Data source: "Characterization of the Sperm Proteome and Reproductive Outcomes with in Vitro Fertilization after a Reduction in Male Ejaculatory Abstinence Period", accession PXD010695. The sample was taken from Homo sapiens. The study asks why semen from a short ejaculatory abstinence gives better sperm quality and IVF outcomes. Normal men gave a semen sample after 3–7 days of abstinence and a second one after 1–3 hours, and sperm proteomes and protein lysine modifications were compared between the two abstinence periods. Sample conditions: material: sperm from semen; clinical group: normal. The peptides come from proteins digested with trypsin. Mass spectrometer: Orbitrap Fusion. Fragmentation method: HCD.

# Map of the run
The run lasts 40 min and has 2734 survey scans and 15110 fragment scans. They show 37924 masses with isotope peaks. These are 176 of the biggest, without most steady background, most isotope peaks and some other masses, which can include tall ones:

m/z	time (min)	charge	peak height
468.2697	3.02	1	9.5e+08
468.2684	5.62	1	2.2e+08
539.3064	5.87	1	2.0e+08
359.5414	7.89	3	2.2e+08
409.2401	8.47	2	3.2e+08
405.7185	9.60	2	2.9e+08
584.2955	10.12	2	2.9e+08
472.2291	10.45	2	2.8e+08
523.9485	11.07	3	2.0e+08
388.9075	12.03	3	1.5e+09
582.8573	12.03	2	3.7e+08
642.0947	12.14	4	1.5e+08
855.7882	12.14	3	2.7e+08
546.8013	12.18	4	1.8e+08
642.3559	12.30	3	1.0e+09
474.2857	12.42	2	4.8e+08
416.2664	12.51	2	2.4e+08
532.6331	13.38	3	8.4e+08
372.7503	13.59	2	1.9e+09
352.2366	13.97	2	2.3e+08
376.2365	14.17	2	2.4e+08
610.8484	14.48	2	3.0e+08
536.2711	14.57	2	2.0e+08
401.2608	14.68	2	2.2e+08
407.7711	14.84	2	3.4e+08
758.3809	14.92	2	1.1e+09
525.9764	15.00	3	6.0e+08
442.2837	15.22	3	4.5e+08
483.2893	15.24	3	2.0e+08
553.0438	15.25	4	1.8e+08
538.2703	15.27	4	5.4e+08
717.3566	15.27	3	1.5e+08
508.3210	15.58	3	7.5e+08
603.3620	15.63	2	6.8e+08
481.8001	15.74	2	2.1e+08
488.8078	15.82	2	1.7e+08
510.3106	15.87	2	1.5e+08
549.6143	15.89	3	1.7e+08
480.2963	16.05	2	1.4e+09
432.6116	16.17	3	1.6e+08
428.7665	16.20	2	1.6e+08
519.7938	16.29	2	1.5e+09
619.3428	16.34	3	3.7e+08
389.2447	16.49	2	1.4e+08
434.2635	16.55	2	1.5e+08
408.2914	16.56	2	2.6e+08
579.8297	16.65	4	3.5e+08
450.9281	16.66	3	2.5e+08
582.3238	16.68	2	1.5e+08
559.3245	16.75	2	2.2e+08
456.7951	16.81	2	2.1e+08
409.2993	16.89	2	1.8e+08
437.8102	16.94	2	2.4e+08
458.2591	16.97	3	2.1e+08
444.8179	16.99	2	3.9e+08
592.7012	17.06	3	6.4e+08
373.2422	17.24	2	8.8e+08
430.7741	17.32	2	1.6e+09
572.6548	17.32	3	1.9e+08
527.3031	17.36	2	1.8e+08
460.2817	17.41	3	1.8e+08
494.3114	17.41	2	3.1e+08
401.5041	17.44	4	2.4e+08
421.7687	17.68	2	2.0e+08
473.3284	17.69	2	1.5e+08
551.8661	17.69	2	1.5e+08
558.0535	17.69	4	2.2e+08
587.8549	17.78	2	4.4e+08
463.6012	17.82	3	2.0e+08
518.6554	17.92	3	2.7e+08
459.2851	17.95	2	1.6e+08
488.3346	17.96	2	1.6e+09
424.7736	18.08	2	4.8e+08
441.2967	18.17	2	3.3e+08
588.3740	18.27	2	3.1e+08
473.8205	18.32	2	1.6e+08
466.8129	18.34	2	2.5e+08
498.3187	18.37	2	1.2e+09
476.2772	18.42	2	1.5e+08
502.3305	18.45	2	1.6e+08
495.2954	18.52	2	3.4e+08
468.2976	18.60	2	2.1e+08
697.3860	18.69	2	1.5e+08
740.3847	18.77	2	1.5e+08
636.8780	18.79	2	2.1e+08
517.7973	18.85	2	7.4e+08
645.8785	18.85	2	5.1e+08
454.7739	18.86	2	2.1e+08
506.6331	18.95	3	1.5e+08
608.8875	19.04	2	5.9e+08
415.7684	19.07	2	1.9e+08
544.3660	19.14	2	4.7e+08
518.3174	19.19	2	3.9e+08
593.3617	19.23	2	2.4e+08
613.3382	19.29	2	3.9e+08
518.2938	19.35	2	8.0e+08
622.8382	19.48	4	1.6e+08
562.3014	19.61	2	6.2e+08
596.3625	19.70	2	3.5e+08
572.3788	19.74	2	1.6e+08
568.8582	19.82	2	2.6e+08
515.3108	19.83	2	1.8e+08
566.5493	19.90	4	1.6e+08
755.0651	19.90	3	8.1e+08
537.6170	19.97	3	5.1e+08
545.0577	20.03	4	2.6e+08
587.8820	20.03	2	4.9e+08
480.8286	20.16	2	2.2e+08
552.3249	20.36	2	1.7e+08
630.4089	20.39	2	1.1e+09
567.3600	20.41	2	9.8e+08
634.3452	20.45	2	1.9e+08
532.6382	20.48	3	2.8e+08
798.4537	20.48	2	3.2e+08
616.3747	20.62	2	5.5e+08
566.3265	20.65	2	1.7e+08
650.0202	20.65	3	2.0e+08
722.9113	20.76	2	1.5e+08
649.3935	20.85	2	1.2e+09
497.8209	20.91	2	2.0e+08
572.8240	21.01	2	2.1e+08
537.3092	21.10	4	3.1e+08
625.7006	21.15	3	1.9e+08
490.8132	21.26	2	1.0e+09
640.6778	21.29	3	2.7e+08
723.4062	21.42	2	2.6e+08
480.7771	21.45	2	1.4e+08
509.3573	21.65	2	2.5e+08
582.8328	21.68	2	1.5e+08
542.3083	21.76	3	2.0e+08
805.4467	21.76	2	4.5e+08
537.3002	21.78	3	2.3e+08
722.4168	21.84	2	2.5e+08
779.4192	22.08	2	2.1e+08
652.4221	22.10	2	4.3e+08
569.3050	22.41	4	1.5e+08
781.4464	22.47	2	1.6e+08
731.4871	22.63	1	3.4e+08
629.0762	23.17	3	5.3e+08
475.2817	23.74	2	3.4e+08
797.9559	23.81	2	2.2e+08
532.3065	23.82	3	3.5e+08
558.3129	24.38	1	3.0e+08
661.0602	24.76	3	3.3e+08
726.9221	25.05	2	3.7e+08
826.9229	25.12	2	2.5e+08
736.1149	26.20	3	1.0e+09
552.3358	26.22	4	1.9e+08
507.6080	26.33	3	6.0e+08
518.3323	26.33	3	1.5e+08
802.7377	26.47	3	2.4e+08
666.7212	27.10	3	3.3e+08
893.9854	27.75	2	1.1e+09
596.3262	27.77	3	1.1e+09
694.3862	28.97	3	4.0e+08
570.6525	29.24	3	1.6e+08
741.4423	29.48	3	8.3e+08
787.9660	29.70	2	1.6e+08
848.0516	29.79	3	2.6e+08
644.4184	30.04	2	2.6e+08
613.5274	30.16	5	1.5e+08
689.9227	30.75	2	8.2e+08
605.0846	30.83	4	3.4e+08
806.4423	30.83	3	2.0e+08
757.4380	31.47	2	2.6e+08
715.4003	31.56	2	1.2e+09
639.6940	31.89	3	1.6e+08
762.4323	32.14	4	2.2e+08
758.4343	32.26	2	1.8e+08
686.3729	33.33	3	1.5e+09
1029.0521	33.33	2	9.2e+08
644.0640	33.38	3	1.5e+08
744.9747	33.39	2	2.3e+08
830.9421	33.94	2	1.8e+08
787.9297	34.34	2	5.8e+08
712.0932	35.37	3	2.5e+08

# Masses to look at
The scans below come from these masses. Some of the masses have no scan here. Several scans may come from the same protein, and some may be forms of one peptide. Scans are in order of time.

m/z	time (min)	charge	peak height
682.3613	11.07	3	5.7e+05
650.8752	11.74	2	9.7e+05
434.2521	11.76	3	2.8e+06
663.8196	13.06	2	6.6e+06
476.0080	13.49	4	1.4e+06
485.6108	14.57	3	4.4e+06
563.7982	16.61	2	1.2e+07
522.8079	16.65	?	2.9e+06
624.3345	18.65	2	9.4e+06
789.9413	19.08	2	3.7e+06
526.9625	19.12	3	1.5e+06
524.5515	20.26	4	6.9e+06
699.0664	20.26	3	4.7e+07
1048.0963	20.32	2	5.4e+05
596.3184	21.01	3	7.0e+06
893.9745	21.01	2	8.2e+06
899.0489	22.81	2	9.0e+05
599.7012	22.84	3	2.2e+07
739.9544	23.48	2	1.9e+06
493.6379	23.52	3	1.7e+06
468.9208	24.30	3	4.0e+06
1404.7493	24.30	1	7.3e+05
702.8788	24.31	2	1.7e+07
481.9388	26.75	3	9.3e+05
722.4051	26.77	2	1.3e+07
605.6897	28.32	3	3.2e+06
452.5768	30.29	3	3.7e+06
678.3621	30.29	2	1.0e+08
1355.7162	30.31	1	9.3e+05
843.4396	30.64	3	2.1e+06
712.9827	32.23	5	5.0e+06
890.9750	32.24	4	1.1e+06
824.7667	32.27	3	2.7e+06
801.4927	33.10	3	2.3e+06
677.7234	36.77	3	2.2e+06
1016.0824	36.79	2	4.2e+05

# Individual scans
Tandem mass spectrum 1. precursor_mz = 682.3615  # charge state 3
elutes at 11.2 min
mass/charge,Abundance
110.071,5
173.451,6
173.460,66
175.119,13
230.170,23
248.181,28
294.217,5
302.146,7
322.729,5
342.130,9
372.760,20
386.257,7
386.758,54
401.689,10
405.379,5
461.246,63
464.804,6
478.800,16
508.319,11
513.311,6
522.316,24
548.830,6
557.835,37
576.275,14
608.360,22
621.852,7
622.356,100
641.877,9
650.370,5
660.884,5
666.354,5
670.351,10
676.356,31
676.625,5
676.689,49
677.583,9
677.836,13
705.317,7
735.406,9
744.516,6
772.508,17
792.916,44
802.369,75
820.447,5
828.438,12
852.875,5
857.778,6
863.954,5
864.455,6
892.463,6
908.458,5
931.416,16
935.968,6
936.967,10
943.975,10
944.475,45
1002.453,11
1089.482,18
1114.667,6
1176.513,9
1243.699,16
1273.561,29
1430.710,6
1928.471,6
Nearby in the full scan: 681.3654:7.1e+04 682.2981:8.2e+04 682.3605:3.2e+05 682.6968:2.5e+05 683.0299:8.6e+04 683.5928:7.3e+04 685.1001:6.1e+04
Proposed peptide: (+229.16)-K(+229.16)GQPSSAEPEDAAGSR
Probability: 0.99
Annotation: 175.119 y1, 230.170 cleaved tag, 294.217 b1++, 302.146 y3-NH3, 322.729 b2++, 342.130 PED internal, 386.758 b3++, 401.689 y8++, 461.246 y5, 478.800 b5++, 513.311 b6-H2O++, 522.316 b6++, 548.830 b7-H2O++, 557.835 b7++, 576.275 y6, 622.356 b8++, 676.356 p-H2O+++, 676.689 p-NH3+++, 705.317 y7, 735.406 b10++, 744.516 a3, 772.508 b3, 792.916 b11++, 802.369 y8, 828.438 b12++, 863.954 b13++, 864.455 b13++ 13C, 892.463 b14++, 931.416 y9, 1002.453 y10, 1089.482 y11, 1114.667 b7, 1176.513 y12, 1243.699 b8, 1273.561 y13

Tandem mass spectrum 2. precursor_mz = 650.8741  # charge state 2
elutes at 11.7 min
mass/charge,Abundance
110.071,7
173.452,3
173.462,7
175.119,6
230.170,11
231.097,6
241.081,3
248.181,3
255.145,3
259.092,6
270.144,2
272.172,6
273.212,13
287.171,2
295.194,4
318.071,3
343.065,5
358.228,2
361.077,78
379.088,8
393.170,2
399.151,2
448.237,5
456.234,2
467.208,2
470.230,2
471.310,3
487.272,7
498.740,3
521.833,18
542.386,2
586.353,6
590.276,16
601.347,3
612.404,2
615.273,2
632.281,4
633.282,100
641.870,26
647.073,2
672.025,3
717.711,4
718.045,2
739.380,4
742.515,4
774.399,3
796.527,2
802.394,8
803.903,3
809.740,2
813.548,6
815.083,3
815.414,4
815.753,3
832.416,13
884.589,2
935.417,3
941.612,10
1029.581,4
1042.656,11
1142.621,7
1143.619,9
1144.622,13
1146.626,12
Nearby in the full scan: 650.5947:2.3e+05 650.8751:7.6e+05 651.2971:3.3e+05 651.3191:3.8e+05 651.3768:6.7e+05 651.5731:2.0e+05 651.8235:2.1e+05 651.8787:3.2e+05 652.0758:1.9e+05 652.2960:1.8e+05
Proposed peptide: EETGAALK(+229.16)PR
Probability: 0.99
Annotation: 175.119 y1, 230.170 cleaved tag, 231.097 a2, 241.081 b2-H2O, 255.145 y2-NH3, 259.092 b2, 272.172 y2, 399.151 b4-H2O, 471.310 y7++, 521.833 y8++, 542.386 ALK(+229.16) internal, 586.353 y9++, 612.404 y3-NH3, 641.870 p-H2O++, 742.515 y4, 796.527 y5-NH3, 813.548 y5, 884.589 y6, 941.612 y7, 1029.581 b8, 1042.656 y8

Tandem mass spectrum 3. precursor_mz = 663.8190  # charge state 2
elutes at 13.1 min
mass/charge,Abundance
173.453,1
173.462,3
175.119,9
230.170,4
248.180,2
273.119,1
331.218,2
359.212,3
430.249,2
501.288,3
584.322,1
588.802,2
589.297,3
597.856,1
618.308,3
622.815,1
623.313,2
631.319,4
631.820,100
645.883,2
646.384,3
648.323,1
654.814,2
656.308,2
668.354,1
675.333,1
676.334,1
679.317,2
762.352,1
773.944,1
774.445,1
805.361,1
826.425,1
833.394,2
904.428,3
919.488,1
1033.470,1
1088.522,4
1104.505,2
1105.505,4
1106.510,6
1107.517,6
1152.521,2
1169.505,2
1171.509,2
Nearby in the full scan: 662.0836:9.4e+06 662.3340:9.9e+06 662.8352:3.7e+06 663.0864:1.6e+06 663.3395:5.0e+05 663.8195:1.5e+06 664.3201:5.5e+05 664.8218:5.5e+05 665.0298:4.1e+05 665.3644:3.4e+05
Proposed peptide: (+229.16)-EAAM(+15.99)GQGFDR
Probability: 0.90
Annotation: 175.119 y1, 230.170 cleaved tag, 273.119 y2-NH3, 331.218 a1, 359.212 b1, 430.249 b2, 501.288 b3, 584.322 b4-CH4SO, 631.820 p-CH4SO++, 648.323 b4, 654.814 p-H2O++, 679.317 y6, 762.352 y7-CH4SO, 826.425 b7-CH4SO, 833.394 y8-CH4SO, 904.428 y9-CH4SO, 1088.522 b9-CH4SO, 1152.521 b9

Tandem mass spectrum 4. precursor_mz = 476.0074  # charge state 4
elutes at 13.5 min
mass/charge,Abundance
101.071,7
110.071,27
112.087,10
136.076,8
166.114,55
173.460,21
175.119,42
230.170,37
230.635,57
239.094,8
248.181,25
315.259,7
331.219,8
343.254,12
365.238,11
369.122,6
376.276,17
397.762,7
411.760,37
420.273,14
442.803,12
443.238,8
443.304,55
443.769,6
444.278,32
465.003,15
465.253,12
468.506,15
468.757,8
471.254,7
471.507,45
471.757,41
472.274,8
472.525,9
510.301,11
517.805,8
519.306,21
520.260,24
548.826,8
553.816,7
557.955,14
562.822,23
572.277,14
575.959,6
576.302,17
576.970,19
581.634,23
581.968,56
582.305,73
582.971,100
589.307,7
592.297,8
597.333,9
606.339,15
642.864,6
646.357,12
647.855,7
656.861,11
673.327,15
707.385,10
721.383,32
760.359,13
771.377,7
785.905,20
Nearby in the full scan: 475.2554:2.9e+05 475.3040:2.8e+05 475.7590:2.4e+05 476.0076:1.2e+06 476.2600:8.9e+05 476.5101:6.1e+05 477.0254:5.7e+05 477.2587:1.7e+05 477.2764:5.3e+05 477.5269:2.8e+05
Proposed peptide: (+229.16)-LRWLQQEEEERR
Probability: 0.75
Annotation: 101.071 immonium Q, 112.087 immonium R-NH3, 166.114 y2++, 175.119 y1, 230.170 cleaved tag, 230.635 y3++, 315.259 a1, 331.219 y2, 343.254 b1, 443.238 y3-NH3, 471.507 p-H2O++++, 471.757 p-NH3++++, 519.306 b6-NH3++, 520.260 y11+++, 572.277 y4-NH3, 576.302 b11+++, 589.307 y4, 647.855 b8-H2O++, 656.861 b8++, 721.383 b9++, 771.377 y11-NH3++, 785.905 b10++

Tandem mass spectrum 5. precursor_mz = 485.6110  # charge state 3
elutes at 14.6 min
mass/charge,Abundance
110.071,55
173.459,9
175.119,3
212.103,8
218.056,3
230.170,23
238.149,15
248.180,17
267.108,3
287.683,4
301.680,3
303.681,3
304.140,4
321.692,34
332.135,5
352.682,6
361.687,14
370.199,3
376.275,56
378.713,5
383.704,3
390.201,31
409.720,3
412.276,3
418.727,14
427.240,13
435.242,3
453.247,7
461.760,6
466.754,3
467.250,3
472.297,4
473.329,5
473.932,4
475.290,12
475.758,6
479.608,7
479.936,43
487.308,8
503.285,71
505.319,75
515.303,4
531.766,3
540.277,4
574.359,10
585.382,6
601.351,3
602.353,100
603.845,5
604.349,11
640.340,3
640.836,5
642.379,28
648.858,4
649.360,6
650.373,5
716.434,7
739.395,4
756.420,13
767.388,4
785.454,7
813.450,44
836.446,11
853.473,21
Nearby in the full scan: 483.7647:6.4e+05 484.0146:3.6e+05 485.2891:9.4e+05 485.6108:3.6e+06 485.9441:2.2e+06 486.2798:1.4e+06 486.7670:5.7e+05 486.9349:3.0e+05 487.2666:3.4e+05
Proposed peptide: (+229.16)-C(+57.02)IVPNHEK(+229.16)
Probability: 0.99
Annotation: 110.071 immonium H, 212.103 PN internal, 230.170 cleaved tag, 267.108 HE internal, 321.692 y3++, 370.199 y4-NH3++, 376.275 y1, 378.713 y4++, 390.201 b1, 418.727 y5-NH3++, 427.240 y5++, 466.754 b6-H2O++, 475.290 a2, 475.758 b6++, 479.608 p-H2O+++, 479.936 p-NH3+++, 487.308 y2-H2O, 503.285 b2, 505.319 y2, 531.766 b7-NH3++, 540.277 b7++, 574.359 a3, 602.353 b3, 642.379 y3, 739.395 y4-NH3, 756.420 y4, 785.454 a5, 813.450 b5, 836.446 y5-NH3, 853.473 y5

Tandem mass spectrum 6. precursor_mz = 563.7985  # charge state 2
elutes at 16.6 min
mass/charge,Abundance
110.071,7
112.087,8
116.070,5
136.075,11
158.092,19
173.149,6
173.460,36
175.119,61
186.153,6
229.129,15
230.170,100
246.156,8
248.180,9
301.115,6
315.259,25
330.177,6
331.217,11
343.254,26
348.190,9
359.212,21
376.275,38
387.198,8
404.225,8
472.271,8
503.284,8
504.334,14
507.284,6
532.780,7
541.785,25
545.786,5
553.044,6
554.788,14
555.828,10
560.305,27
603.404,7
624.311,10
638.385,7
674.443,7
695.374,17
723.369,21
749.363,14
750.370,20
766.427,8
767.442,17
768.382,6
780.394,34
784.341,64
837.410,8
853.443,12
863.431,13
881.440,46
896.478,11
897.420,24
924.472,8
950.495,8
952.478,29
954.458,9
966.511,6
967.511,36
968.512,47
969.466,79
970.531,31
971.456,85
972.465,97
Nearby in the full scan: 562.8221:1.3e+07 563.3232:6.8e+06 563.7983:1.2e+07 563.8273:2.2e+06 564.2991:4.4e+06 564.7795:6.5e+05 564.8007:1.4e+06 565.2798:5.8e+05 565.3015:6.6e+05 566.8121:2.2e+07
Proposed peptide: (+229.16)-IC(+57.02)GYGTAR
Probability: 0.99
Annotation: 112.087 immonium R-NH3, 136.075 immonium Y, 158.092 y1-NH3, 175.119 y1, 229.129 y2-NH3, 230.170 cleaved tag, 246.156 y2, 315.259 a1, 330.177 y3-NH3, 343.254 b1, 387.198 y4-NH3, 404.225 y4, 503.284 b2, 554.788 p-H2O++, 560.305 b3, 624.311 y6, 695.374 a4, 723.369 b4, 780.394 b5, 784.341 y7, 853.443 a6, 863.431 b6-H2O, 881.440 b6, 952.478 b7

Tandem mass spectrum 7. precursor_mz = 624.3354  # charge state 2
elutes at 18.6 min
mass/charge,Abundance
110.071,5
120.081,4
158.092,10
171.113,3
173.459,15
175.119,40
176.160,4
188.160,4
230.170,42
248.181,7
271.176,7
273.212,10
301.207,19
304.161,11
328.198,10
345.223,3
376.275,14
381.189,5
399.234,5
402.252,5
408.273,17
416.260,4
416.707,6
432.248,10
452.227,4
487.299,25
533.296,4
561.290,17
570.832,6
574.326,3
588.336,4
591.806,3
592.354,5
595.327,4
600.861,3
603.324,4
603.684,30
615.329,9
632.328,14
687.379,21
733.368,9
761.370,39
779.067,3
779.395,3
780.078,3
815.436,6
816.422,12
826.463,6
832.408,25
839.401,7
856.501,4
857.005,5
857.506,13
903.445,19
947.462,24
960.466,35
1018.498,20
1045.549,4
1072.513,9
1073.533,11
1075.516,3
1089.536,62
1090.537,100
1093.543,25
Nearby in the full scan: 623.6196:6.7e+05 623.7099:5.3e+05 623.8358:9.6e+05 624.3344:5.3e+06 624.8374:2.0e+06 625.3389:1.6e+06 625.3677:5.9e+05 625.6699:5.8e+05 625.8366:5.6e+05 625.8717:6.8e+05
Proposed peptide: (+229.16)-AMEAEAAGLR
Probability: 0.99
Annotation: 158.092 y1-NH3, 171.113 GL internal, 175.119 y1, 230.170 cleaved tag, 271.176 y2-NH3, 273.212 a1, 301.207 b1, 328.198 y3-NH3, 345.223 y3, 399.234 y4-NH3, 416.260 y4, 432.248 b2, 487.299 y5, 533.296 a3, 561.290 b3, 615.329 p-H2O++, 632.328 b4, 687.379 y7, 761.370 b5, 816.422 y8, 832.408 b6, 903.445 b7, 947.462 y9, 960.466 b8

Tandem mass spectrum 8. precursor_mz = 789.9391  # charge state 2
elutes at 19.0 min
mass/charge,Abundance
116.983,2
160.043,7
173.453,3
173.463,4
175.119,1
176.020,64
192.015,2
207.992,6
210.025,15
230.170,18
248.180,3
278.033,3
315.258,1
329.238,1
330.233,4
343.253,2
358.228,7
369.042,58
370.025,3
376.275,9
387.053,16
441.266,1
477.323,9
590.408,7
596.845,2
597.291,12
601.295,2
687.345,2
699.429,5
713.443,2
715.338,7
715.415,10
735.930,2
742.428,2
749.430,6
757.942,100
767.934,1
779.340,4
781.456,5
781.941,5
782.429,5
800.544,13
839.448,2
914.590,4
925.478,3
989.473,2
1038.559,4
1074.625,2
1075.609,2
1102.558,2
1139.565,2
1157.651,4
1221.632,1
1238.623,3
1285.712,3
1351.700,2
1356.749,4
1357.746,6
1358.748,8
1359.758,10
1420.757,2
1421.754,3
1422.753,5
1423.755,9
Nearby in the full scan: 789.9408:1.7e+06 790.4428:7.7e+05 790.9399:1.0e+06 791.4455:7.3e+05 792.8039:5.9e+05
Proposed peptide: (+229.16)-QM(+15.99)C(+57.02)NPIITK(+229.16)
Probability: 0.90
Annotation: 230.170 cleaved tag, 330.233 a1, 358.228 b1, 376.275 y1, 441.266 b2-CH4SO, 477.323 y2, 590.408 y3, 601.295 b3-CH4SO, 715.338 b4-CH4SO, 757.942 p-CH4SO++, 779.340 b4, 800.544 y5, 914.590 y6, 925.478 b6-CH4SO, 989.473 b6, 1038.559 b7-CH4SO, 1074.625 y7, 1102.558 b7, 1157.651 y8-CH4SO

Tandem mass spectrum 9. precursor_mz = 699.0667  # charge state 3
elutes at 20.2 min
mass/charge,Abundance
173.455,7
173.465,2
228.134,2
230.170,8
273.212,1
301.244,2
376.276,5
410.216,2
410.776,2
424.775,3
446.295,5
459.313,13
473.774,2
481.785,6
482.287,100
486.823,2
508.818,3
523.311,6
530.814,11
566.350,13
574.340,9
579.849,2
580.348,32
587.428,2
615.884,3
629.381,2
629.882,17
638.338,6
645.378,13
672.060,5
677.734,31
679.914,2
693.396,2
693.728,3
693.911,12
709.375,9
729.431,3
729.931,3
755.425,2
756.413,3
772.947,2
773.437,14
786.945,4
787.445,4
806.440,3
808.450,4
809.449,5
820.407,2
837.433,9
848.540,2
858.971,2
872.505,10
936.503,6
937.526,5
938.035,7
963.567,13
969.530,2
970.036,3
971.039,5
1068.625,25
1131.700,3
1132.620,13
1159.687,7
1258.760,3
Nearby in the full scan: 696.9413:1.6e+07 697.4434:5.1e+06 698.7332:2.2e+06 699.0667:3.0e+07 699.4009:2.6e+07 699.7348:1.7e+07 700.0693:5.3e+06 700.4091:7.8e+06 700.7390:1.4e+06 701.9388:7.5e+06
Proposed peptide: (+229.16)-K(+229.16)FNDPVVQADM(+15.99)K(+229.16)
Probability: 0.99
Annotation: 228.134 VQ internal, 230.170 cleaved tag, 376.276 y1, 410.216 y5-H2O++, 424.775 b3++, 459.313 y2-CH4SO, 473.774 b4-NH3++, 482.287 b4++, 523.311 y2, 530.814 b5++, 574.340 y3-CH4SO, 580.348 b6++, 587.428 b1, 629.882 b7++, 638.338 y3, 645.378 y4-CH4SO, 677.734 p-CH4SO+++, 693.396 p-NH3+++, 693.728 p-NH3+++ 13C, 693.911 b8++, 709.375 y4, 729.431 b9++, 729.931 b9++ 13C, 773.437 y5-CH4SO, 786.945 b10++, 787.445 b10++ 13C, 820.407 y5-NH3, 837.433 y5, 848.540 b3, 872.505 y6-CH4SO, 936.503 y6, 963.567 b4, 1068.625 y8-CH4SO, 1131.700 a6, 1132.620 y8, 1159.687 b6, 1258.760 b7

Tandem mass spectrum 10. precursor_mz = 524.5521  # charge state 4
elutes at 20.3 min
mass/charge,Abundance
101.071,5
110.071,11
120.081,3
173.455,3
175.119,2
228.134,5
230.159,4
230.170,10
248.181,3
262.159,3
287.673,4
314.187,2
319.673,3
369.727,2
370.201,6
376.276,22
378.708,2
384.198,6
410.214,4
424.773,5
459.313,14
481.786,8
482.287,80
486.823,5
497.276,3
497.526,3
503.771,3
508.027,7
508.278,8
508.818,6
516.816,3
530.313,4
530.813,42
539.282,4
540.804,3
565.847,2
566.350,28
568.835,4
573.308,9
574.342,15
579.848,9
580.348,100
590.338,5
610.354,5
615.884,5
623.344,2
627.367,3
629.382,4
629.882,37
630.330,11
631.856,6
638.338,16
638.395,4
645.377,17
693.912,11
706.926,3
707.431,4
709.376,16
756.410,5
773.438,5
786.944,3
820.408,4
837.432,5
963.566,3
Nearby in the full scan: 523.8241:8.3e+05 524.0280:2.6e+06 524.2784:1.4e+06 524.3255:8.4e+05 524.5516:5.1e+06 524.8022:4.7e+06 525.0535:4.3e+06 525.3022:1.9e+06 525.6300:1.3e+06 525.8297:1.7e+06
Same neutral mass as scan 9, at another charge and at about the same time. The peaks in common include that scan's b6++, b7++, b8++, b10++, y1, y3, y4 and y5.
Proposed peptide: (+229.16)-K(+229.16)FNDPVVQADM(+15.99)K(+229.16)
Probability: 0.99
Annotation: 101.071 immonium Q, 120.081 immonium F, 228.134 VQ internal, 230.159 y2-CH4SO++, 230.170 cleaved tag, 262.159 y2++, 287.673 y3-CH4SO++, 319.673 y3++, 376.276 y1, 410.214 y5-H2O++, 424.773 b3++, 459.313 y2-CH4SO, 482.287 b4++, 530.813 b5++, 574.342 y3-CH4SO, 580.348 b6++, 629.882 b7++, 638.338 y3, 645.377 y4-CH4SO, 693.912 b8++, 709.376 y4, 773.438 y5-CH4SO, 786.944 b10++, 820.408 y5-NH3, 837.432 y5, 963.566 b4

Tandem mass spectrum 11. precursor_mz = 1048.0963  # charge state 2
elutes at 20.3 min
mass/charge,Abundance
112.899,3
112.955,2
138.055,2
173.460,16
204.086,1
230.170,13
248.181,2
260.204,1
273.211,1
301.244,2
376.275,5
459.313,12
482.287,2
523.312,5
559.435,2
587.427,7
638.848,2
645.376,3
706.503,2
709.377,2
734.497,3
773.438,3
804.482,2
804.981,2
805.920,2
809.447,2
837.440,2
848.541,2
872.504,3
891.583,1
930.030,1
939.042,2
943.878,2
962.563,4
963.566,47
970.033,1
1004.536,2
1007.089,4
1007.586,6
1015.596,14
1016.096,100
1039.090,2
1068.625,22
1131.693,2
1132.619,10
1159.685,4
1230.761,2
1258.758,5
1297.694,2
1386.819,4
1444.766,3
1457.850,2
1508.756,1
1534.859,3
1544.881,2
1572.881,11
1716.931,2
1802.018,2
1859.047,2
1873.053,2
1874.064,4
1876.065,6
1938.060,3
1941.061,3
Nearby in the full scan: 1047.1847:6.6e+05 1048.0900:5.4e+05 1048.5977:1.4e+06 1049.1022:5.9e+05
Same neutral mass as scan 9, at another charge and at about the same time. The peaks in common include that scan's b4, b6, b7, y1, y2, y4, y5 and y8.
Proposed peptide: (+229.16)-K(+229.16)FNDPVVQADM(+15.99)K(+229.16)
Probability: 0.99
Annotation: 230.170 cleaved tag, 376.275 y1, 459.313 y2-CH4SO, 523.312 y2, 559.435 a1, 587.427 b1, 645.376 y4-CH4SO, 706.503 a2, 709.377 y4, 734.497 b2, 773.438 y5-CH4SO, 837.440 y5, 848.541 b3, 872.504 y6-CH4SO, 963.566 b4, 1016.096 p-CH4SO++, 1039.090 p-H2O++, 1068.625 y8-CH4SO, 1131.693 a6, 1132.619 y8, 1159.685 b6, 1230.761 a7, 1258.758 b7, 1297.694 y10-CH4SO, 1386.819 b8, 1444.766 y11-CH4SO, 1457.850 b9, 1508.756 y11, 1544.881 a10, 1572.881 b10

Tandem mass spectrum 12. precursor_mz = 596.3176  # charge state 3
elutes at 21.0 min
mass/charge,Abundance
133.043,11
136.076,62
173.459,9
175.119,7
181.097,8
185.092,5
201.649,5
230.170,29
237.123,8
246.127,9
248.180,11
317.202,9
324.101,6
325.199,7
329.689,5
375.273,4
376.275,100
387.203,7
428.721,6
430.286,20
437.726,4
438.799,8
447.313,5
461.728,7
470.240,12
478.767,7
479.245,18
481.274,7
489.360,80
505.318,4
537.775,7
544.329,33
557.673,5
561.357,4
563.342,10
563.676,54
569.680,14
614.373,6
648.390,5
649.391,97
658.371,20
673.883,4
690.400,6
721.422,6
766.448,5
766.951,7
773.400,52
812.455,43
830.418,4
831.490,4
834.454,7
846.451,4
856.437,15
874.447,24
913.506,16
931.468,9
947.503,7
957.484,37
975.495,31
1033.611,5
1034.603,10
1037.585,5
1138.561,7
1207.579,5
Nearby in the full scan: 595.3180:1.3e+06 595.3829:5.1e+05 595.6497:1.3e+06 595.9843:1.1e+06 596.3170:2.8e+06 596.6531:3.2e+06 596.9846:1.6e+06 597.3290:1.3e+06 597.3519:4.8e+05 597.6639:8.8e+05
Proposed peptide: (+229.16)-SINNDTTYC(+57.02)IK(+229.16)
Probability: 0.99
Annotation: 133.043 immonium C(cam), 136.076 immonium Y, 230.170 cleaved tag, 317.202 b1, 324.101 YC(+57.02) internal, 325.199 y3++, 376.275 y1, 430.286 b2, 489.360 y2, 544.329 b3, 649.391 y3, 658.371 b4, 773.400 b5, 812.455 y4, 846.451 a6, 856.437 b6-H2O, 874.447 b6, 913.506 y5, 947.503 a7, 957.484 b7-H2O, 975.495 b7, 1138.561 b8

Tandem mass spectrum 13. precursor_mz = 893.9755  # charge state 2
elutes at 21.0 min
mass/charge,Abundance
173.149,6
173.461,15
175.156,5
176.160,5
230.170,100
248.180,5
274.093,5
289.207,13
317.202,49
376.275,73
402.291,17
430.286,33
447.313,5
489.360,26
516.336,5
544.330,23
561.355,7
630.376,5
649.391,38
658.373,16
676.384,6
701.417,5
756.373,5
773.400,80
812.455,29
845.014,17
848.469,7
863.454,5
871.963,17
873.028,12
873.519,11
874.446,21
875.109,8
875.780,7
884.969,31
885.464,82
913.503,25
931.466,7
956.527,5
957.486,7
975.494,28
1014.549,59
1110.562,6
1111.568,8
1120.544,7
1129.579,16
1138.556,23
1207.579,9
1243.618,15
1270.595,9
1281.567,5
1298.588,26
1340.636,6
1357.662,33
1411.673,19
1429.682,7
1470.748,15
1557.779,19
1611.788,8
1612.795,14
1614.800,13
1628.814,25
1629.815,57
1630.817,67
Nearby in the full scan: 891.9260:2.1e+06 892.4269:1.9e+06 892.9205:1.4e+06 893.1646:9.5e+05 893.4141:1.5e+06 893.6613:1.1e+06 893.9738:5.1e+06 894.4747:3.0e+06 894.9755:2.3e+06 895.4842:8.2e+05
The same neutral mass as scan 12, at another charge and at about the same time. The peaks in common include scan 12's b6, b7, b8, y1, y2, y3, y4 and y5.
Proposed peptide: (+229.16)-SINNDTTYC(+57.02)IK(+229.16)
Probability: 0.99
Annotation: 230.170 cleaved tag, 289.207 a1, 317.202 b1, 376.275 y1, 402.291 a2, 430.286 b2, 489.360 y2, 516.336 a3, 544.330 b3, 630.376 a4, 649.391 y3, 658.373 b4, 756.373 b5-NH3, 773.400 b5, 812.455 y4, 874.446 b6, 884.969 p-H2O++, 885.464 p-NH3++, 913.503 y5, 957.486 b7-H2O, 975.494 b7, 1014.549 y6, 1110.562 a8, 1111.568 y7-H2O, 1120.544 b8-H2O, 1129.579 y7, 1138.556 b8, 1243.618 y8, 1270.595 a9, 1281.567 b9-NH3, 1298.588 b9, 1340.636 y9-NH3, 1357.662 y9, 1411.673 b10, 1470.748 y10

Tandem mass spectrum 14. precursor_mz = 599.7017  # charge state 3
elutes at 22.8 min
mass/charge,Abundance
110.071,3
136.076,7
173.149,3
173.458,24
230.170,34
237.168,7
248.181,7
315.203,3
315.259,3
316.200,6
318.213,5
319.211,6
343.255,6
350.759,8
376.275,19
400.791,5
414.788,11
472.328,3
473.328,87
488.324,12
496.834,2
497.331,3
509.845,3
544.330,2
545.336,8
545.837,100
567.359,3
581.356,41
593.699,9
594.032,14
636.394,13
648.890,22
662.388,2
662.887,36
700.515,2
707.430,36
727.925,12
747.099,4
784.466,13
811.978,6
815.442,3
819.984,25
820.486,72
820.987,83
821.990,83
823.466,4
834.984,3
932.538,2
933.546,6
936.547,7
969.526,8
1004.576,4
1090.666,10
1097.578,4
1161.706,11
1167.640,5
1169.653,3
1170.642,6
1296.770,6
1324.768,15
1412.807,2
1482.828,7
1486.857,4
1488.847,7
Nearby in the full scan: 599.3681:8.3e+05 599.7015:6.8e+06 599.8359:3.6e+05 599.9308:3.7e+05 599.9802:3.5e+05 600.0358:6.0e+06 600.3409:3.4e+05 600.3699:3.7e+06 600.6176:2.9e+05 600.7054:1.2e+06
Proposed peptide: (+229.16)-LK(+229.16)QFDAYPK(+229.16)
Probability: 0.99
Annotation: 136.076 immonium Y, 230.170 cleaved tag, 237.168 y2++, 315.259 a1, 343.255 b1, 350.759 b2++, 376.275 y1, 414.788 b3++, 473.328 y2, 488.324 b4++, 545.837 b5++, 581.356 b6++, 593.699 p-H2O+++, 594.032 p-NH3+++, 636.394 y3, 662.887 b7++, 700.515 b2, 707.430 y4, 727.925 y8++, 969.526 y6, 1090.666 b5, 1097.578 y7, 1161.706 b6, 1296.770 a7, 1324.768 b7

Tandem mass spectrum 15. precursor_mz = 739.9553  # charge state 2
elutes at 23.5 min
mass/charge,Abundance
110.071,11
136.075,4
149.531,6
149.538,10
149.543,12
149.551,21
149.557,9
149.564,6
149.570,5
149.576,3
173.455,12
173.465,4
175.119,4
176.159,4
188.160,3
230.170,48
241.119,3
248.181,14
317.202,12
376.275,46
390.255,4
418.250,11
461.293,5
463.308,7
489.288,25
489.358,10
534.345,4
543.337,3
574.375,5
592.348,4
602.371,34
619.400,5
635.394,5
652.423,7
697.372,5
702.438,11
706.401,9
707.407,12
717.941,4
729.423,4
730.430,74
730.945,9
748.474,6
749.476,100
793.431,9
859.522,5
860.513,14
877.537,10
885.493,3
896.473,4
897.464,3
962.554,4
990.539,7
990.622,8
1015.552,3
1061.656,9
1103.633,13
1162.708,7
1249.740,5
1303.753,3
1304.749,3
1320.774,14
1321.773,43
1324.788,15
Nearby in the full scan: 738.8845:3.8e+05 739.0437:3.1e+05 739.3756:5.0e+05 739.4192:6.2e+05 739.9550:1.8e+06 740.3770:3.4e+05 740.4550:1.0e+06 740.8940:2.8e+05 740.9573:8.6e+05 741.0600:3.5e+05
Proposed peptide: (+229.16)-STALQPYIK(+229.16)
Probability: 0.99
Annotation: 136.075 immonium Y, 230.170 cleaved tag, 317.202 b1, 376.275 y1, 390.255 a2, 418.250 b2, 461.293 a3, 489.288 b3, 489.358 y2, 574.375 a4, 602.371 b4, 635.394 y3-NH3, 652.423 y3, 702.438 a5, 730.430 b5, 730.945 p-H2O++, 749.476 y4, 860.513 y5-NH3, 877.537 y5, 962.554 a7, 990.539 b7, 990.622 y6, 1061.656 y7, 1103.633 b8, 1162.708 y8

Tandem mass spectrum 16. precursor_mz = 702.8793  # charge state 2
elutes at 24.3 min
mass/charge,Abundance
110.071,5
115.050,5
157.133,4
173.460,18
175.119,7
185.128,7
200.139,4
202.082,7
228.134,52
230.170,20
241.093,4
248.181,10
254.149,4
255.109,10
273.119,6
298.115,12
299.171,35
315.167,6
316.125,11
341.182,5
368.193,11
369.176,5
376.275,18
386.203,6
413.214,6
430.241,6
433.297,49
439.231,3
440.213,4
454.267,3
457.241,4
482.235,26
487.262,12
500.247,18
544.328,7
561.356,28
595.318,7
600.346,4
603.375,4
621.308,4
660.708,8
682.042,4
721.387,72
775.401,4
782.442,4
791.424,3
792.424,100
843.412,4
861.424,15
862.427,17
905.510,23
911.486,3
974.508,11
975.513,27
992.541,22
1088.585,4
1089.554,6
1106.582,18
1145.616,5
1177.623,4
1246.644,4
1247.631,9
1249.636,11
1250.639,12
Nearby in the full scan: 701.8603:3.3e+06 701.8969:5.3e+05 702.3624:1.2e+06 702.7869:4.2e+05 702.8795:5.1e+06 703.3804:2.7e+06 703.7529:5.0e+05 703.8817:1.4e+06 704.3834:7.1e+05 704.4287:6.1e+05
Proposed peptide: (+229.16)-TYEGYWK(+229.16)
Probability: 0.90
Annotation: 230.170 cleaved tag, 376.275 y1, 595.318 a3, 782.442 y4, 843.412 b5, 911.486 y5

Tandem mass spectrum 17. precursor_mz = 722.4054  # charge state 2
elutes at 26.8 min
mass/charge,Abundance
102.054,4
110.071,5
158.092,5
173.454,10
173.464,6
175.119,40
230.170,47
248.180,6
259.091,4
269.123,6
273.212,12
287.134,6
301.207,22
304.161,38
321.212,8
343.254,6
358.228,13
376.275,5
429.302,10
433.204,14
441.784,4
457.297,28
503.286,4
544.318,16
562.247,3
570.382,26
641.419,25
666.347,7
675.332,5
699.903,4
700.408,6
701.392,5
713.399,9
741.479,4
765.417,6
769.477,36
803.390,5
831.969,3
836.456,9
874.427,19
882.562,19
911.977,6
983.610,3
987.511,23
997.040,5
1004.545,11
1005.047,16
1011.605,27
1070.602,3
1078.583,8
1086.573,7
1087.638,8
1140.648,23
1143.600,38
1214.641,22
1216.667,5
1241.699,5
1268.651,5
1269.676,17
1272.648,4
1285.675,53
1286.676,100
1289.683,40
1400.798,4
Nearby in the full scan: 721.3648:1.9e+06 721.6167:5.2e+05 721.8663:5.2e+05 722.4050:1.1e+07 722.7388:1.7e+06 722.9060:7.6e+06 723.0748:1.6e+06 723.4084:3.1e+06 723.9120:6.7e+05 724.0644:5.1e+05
Proposed peptide: (+229.16)-AGVLAQLEEER
Probability: 0.99
Annotation: 102.054 immonium E, 158.092 y1-NH3, 175.119 y1, 230.170 cleaved tag, 259.091 EE internal, 273.212 a1, 287.134 y2-NH3, 301.207 b1, 304.161 y2, 358.228 b2, 429.302 a3, 433.204 y3, 457.297 b3, 562.247 y4, 570.382 b4, 641.419 b5, 675.332 y5, 713.399 p-H2O++, 741.479 a6, 769.477 b6, 803.390 y6, 874.427 y7, 882.562 b7, 983.610 a8, 987.511 y8, 1011.605 b8, 1086.573 y9, 1140.648 b9, 1143.600 y10

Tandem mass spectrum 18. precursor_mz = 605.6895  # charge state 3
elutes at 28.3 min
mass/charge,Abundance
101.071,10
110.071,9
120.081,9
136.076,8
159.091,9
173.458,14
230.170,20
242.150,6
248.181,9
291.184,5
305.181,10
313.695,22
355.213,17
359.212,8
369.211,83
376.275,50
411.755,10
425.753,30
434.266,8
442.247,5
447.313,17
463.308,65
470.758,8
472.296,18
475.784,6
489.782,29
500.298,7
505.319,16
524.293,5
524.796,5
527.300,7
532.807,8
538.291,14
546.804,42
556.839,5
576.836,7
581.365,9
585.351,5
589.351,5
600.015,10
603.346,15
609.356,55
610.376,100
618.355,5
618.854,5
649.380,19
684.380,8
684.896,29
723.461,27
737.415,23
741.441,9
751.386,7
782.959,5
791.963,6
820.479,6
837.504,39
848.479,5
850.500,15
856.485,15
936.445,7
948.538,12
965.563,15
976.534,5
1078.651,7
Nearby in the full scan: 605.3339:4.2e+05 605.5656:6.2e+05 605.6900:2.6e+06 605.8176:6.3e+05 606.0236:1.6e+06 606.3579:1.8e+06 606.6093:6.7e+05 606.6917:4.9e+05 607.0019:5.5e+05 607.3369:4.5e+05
Proposed peptide: (+229.16)-ELHQLQNLFSK(+229.16)
Probability: 0.99
Annotation: 101.071 immonium Q, 110.071 immonium H, 120.081 immonium F, 230.170 cleaved tag, 242.150 QL internal, 305.181 b3++, 359.212 b1, 369.211 b4++, 376.275 y1, 425.753 b5++, 463.308 y2, 472.296 b2, 489.782 b6++, 538.291 b7-NH3++, 546.804 b7++, 581.365 a3, 600.015 p-NH3+++, 603.346 b8++, 609.356 b3, 610.376 y3, 723.461 y4, 737.415 b4, 820.479 y5-NH3, 837.504 y5, 850.500 b5, 948.538 y6-NH3, 965.563 y6, 1078.651 y7

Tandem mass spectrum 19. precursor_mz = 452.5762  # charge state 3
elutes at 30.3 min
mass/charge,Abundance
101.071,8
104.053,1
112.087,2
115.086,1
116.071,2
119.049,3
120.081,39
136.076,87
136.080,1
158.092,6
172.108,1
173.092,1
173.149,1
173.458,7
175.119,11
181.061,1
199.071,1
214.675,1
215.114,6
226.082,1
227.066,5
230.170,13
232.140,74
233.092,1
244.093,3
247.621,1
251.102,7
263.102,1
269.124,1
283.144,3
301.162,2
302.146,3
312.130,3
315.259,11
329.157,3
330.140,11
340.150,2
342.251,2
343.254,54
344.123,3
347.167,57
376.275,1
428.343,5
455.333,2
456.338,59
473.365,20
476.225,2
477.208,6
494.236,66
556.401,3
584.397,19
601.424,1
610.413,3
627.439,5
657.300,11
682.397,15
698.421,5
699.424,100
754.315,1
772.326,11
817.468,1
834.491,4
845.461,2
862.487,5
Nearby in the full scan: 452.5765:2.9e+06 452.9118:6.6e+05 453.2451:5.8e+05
Proposed peptide: (+229.16)-LLQDYFN(+0.98)GR
Probability: 0.99
Annotation: 101.071 immonium Q, 112.087 immonium R-NH3, 120.081 immonium F, 136.076 immonium Y, 158.092 y1-NH3, 175.119 y1, 215.114 y2-NH3, 230.170 cleaved tag, 232.140 y2, 244.093 QD internal, 247.621 y4++, 263.102 FN(+0.98) internal, 315.259 a1, 329.157 y5++, 330.140 y3-NH3, 343.254 b1, 347.167 y3, 428.343 a2, 456.338 b2, 476.225 y4-H2O, 477.208 y4-NH3, 494.236 y4, 556.401 a3, 584.397 b3, 657.300 y5, 682.397 b4-NH3, 699.424 b4, 754.315 y6-H2O, 772.326 y6, 834.491 a5, 845.461 b5-NH3, 862.487 b5

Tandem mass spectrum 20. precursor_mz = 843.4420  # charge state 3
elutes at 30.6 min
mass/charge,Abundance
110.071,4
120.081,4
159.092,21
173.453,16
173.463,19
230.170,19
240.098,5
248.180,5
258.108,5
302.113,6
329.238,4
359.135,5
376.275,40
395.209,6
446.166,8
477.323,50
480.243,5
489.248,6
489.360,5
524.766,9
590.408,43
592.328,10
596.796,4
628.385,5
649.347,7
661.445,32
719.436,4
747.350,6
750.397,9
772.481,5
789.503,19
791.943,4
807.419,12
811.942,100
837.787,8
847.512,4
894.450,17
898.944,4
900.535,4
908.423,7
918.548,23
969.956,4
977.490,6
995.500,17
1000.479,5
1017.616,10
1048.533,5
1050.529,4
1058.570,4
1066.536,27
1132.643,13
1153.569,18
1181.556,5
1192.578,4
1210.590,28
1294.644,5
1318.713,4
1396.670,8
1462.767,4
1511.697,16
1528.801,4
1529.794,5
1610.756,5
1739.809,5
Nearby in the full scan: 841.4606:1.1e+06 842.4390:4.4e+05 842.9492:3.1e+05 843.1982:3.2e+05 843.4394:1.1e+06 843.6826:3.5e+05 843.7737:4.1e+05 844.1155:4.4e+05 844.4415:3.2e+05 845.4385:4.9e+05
Proposed peptide: (+229.16)-GTGFGTGSTASGWDVEQALTK(+229.16)
Probability: 0.99
Annotation: 120.081 immonium F, 159.092 immonium W, 230.170 cleaved tag, 240.098 EQ-H2O internal, 258.108 EQ internal, 302.113 WD internal, 359.135 GWD internal, 376.275 y1, 446.166 SGWD internal, 477.323 y2, 590.408 y3, 592.328 b4, 649.347 b5, 661.445 y4, 750.397 b6, 772.481 y5-NH3, 789.503 y5, 807.419 b7, 894.450 b8, 900.535 y6-H2O, 918.548 y6, 977.490 b9-H2O, 995.500 b9, 1017.616 y7, 1048.533 b10-H2O, 1066.536 b10, 1132.643 y8, 1153.569 b11, 1192.578 b12-H2O, 1210.590 b12, 1318.713 y9, 1396.670 b13, 1462.767 y11, 1511.697 b14, 1610.756 b15, 1739.809 b16

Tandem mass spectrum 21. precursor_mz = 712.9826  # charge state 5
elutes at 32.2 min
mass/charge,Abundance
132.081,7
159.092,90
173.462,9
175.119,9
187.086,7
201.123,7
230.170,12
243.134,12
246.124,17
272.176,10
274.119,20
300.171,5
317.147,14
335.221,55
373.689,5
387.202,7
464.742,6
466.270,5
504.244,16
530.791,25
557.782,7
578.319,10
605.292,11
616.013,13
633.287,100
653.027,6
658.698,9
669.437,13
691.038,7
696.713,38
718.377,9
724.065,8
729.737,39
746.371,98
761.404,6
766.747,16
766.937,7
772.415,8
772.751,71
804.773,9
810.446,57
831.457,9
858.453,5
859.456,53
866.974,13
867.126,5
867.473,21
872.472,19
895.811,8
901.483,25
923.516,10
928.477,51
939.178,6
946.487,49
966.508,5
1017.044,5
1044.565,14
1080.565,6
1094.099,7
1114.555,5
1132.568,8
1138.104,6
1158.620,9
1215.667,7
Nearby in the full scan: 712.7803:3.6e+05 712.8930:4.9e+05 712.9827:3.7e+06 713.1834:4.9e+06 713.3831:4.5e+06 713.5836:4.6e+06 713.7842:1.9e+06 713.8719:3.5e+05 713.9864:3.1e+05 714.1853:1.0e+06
Proposed peptide: (+229.16)-C(+57.02)NELLSWLEVNQLAEK(+229.16)DEFDHK(+229.16)R
Probability: 0.99
Annotation: 159.092 immonium W, 175.119 y1, 201.123 LS internal, 230.170 cleaved tag, 243.134 EL internal, 246.124 SW-CO internal, 272.176 WL-CO internal, 274.119 SW internal, 300.171 WL internal, 335.221 y3++, 387.202 LSW internal, 466.270 y5++, 504.244 b2, 530.791 y6++, 578.319 y10+++, 605.292 a3, 616.013 y11+++, 633.287 b3, 658.698 y12+++, 669.437 y3, 696.713 y13+++, 718.377 a4, 729.737 y14+++, 746.371 b4, 766.937 y8++, 772.751 y15+++, 810.446 y16+++, 831.457 y9++, 858.453 y10-NH3++, 859.456 b5, 866.974 y10++, 867.473 y10++ 13C, 872.472 y17+++, 901.483 y18+++, 923.516 y11++, 928.477 b6-H2O, 939.178 y19+++, 946.487 b6, 1044.565 y13++, 1094.099 y14++, 1114.555 b7-H2O, 1132.568 b7, 1158.620 y15++

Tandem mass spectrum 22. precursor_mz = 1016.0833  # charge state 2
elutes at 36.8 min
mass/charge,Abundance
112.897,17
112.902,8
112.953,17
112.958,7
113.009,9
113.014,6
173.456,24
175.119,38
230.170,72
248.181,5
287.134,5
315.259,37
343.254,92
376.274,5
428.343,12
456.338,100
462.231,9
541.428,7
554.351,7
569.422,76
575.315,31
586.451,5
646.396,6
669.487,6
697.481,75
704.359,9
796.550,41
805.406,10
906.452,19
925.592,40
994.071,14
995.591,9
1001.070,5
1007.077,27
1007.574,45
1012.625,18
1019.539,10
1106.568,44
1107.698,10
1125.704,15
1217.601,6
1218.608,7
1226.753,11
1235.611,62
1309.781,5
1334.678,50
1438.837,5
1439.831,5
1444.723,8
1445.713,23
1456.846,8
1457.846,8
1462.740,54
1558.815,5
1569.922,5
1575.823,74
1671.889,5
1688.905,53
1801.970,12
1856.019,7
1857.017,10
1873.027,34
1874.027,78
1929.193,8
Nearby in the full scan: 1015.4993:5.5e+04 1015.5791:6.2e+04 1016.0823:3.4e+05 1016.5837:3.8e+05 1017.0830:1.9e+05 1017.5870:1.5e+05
Proposed peptide: (+229.16)-LLLQVESLTTELSAER
Probability: 0.99
Annotation: 175.119 y1, 230.170 cleaved tag, 287.134 y2-NH3, 315.259 a1, 343.254 b1, 428.343 a2, 456.338 b2, 462.231 y4, 541.428 a3, 569.422 b3, 575.315 y5, 669.487 a4, 697.481 b4, 704.359 y6, 796.550 b5, 805.406 y7, 906.452 y8, 925.592 b6, 995.591 b7-NH3, 1007.077 p-H2O++, 1007.574 p-NH3++, 1012.625 b7, 1019.539 y9, 1106.568 y10, 1107.698 b8-H2O, 1125.704 b8, 1217.601 y11-H2O, 1218.608 y11-H2O 13C, 1226.753 b9, 1235.611 y11, 1309.781 b10-H2O, 1334.678 y12, 1438.837 b11-H2O, 1439.831 b11-NH3, 1444.723 y13-H2O, 1445.713 y13-NH3, 1456.846 b11, 1457.846 b11 13C, 1462.740 y13, 1569.922 b12, 1575.823 y14, 1671.889 y15-NH3, 1688.905 y15

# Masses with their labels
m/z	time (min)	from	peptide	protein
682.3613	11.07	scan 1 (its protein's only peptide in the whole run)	(+229.16)-K(+229.16)GQPSSAEPEDAAGSR	TNFAIP2 (rests on one peptide)
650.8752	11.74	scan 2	EETGAALK(+229.16)PR	COL18A1
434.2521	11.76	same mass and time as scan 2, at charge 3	EETGAALK(+229.16)PR	COL18A1
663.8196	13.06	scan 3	(+229.16)-EAAM(+15.99)GQGFDR	CPT2
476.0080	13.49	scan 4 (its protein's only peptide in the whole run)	(+229.16)-LRWLQQEEEERR (uncertain)	INCENP, if the peptide is right (rests on one peptide)
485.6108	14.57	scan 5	(+229.16)-C(+57.02)IVPNHEK(+229.16)	MYH14
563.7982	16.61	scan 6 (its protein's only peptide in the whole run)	(+229.16)-IC(+57.02)GYGTAR	DEFB104A (rests on one peptide)
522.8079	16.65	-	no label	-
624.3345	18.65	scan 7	(+229.16)-AMEAEAAGLR	MYH14
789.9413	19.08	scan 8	(+229.16)-QM(+15.99)C(+57.02)NPIITK(+229.16)	HSPA1L
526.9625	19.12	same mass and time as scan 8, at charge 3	(+229.16)-QM(+15.99)C(+57.02)NPIITK(+229.16)	HSPA1L
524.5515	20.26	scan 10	(+229.16)-K(+229.16)FNDPVVQADM(+15.99)K(+229.16)	HSPA1L
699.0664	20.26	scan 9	(+229.16)-K(+229.16)FNDPVVQADM(+15.99)K(+229.16)	HSPA1L
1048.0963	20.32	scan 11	(+229.16)-K(+229.16)FNDPVVQADM(+15.99)K(+229.16)	HSPA1L
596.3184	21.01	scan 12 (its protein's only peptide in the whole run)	(+229.16)-SINNDTTYC(+57.02)IK(+229.16)	LACTB2 (rests on one peptide)
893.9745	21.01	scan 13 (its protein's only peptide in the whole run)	(+229.16)-SINNDTTYC(+57.02)IK(+229.16)	LACTB2 (rests on one peptide)
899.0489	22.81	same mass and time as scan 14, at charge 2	(+229.16)-LK(+229.16)QFDAYPK(+229.16)	ERGIC3
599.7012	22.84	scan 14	(+229.16)-LK(+229.16)QFDAYPK(+229.16)	ERGIC3
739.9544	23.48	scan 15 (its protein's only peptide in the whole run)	(+229.16)-STALQPYIK(+229.16)	ARHGAP35 (rests on one peptide)
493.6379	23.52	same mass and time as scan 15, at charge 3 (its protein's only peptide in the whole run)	(+229.16)-STALQPYIK(+229.16)	ARHGAP35 (rests on one peptide)
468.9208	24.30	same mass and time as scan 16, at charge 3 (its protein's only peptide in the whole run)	(+229.16)-TYEGYWK(+229.16)	BSPH1 (rests on one peptide)
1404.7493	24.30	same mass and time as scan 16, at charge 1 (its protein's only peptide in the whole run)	(+229.16)-TYEGYWK(+229.16)	BSPH1 (rests on one peptide)
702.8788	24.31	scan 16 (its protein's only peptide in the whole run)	(+229.16)-TYEGYWK(+229.16)	BSPH1 (rests on one peptide)
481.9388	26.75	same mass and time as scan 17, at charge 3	(+229.16)-AGVLAQLEEER	MYH14
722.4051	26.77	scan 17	(+229.16)-AGVLAQLEEER	MYH14
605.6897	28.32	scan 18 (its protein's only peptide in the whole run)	(+229.16)-ELHQLQNLFSK(+229.16)	PIGO (rests on one peptide)
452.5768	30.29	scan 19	(+229.16)-LLQDYFN(+0.98)GR	HSPA1L
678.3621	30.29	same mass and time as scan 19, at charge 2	(+229.16)-LLQDYFN(+0.98)GR	HSPA1L
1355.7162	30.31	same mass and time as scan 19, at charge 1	(+229.16)-LLQDYFN(+0.98)GR	HSPA1L
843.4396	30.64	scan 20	(+229.16)-GTGFGTGSTASGWDVEQALTK(+229.16)	BIRC6
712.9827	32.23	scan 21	(+229.16)-C(+57.02)NELLSWLEVNQLAEK(+229.16)DEFDHK(+229.16)R	HSPA1L
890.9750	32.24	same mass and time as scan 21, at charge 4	(+229.16)-C(+57.02)NELLSWLEVNQLAEK(+229.16)DEFDHK(+229.16)R	HSPA1L
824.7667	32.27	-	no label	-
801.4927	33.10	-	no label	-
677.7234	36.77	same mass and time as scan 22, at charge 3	(+229.16)-LLLQVESLTTELSAER	MYH14
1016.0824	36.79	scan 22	(+229.16)-LLLQVESLTTELSAER	MYH14

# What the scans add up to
- Scans 5, 7, 17 and 22: 4 peptides of Myosin-14 (MYH14, Q7Z406). These scans cover residues 695-702, 789-799, 1357-1366 and 1779-1794 of its 1995 residues.
- Scans 8, 9, 10, 11, 19 and 21: 4 peptides of Heat shock 70 kDa protein 1-like (HSPA1L, P34931). These scans cover residues 79-90, 351-359, 576-598 and 603-611 of its 641 residues.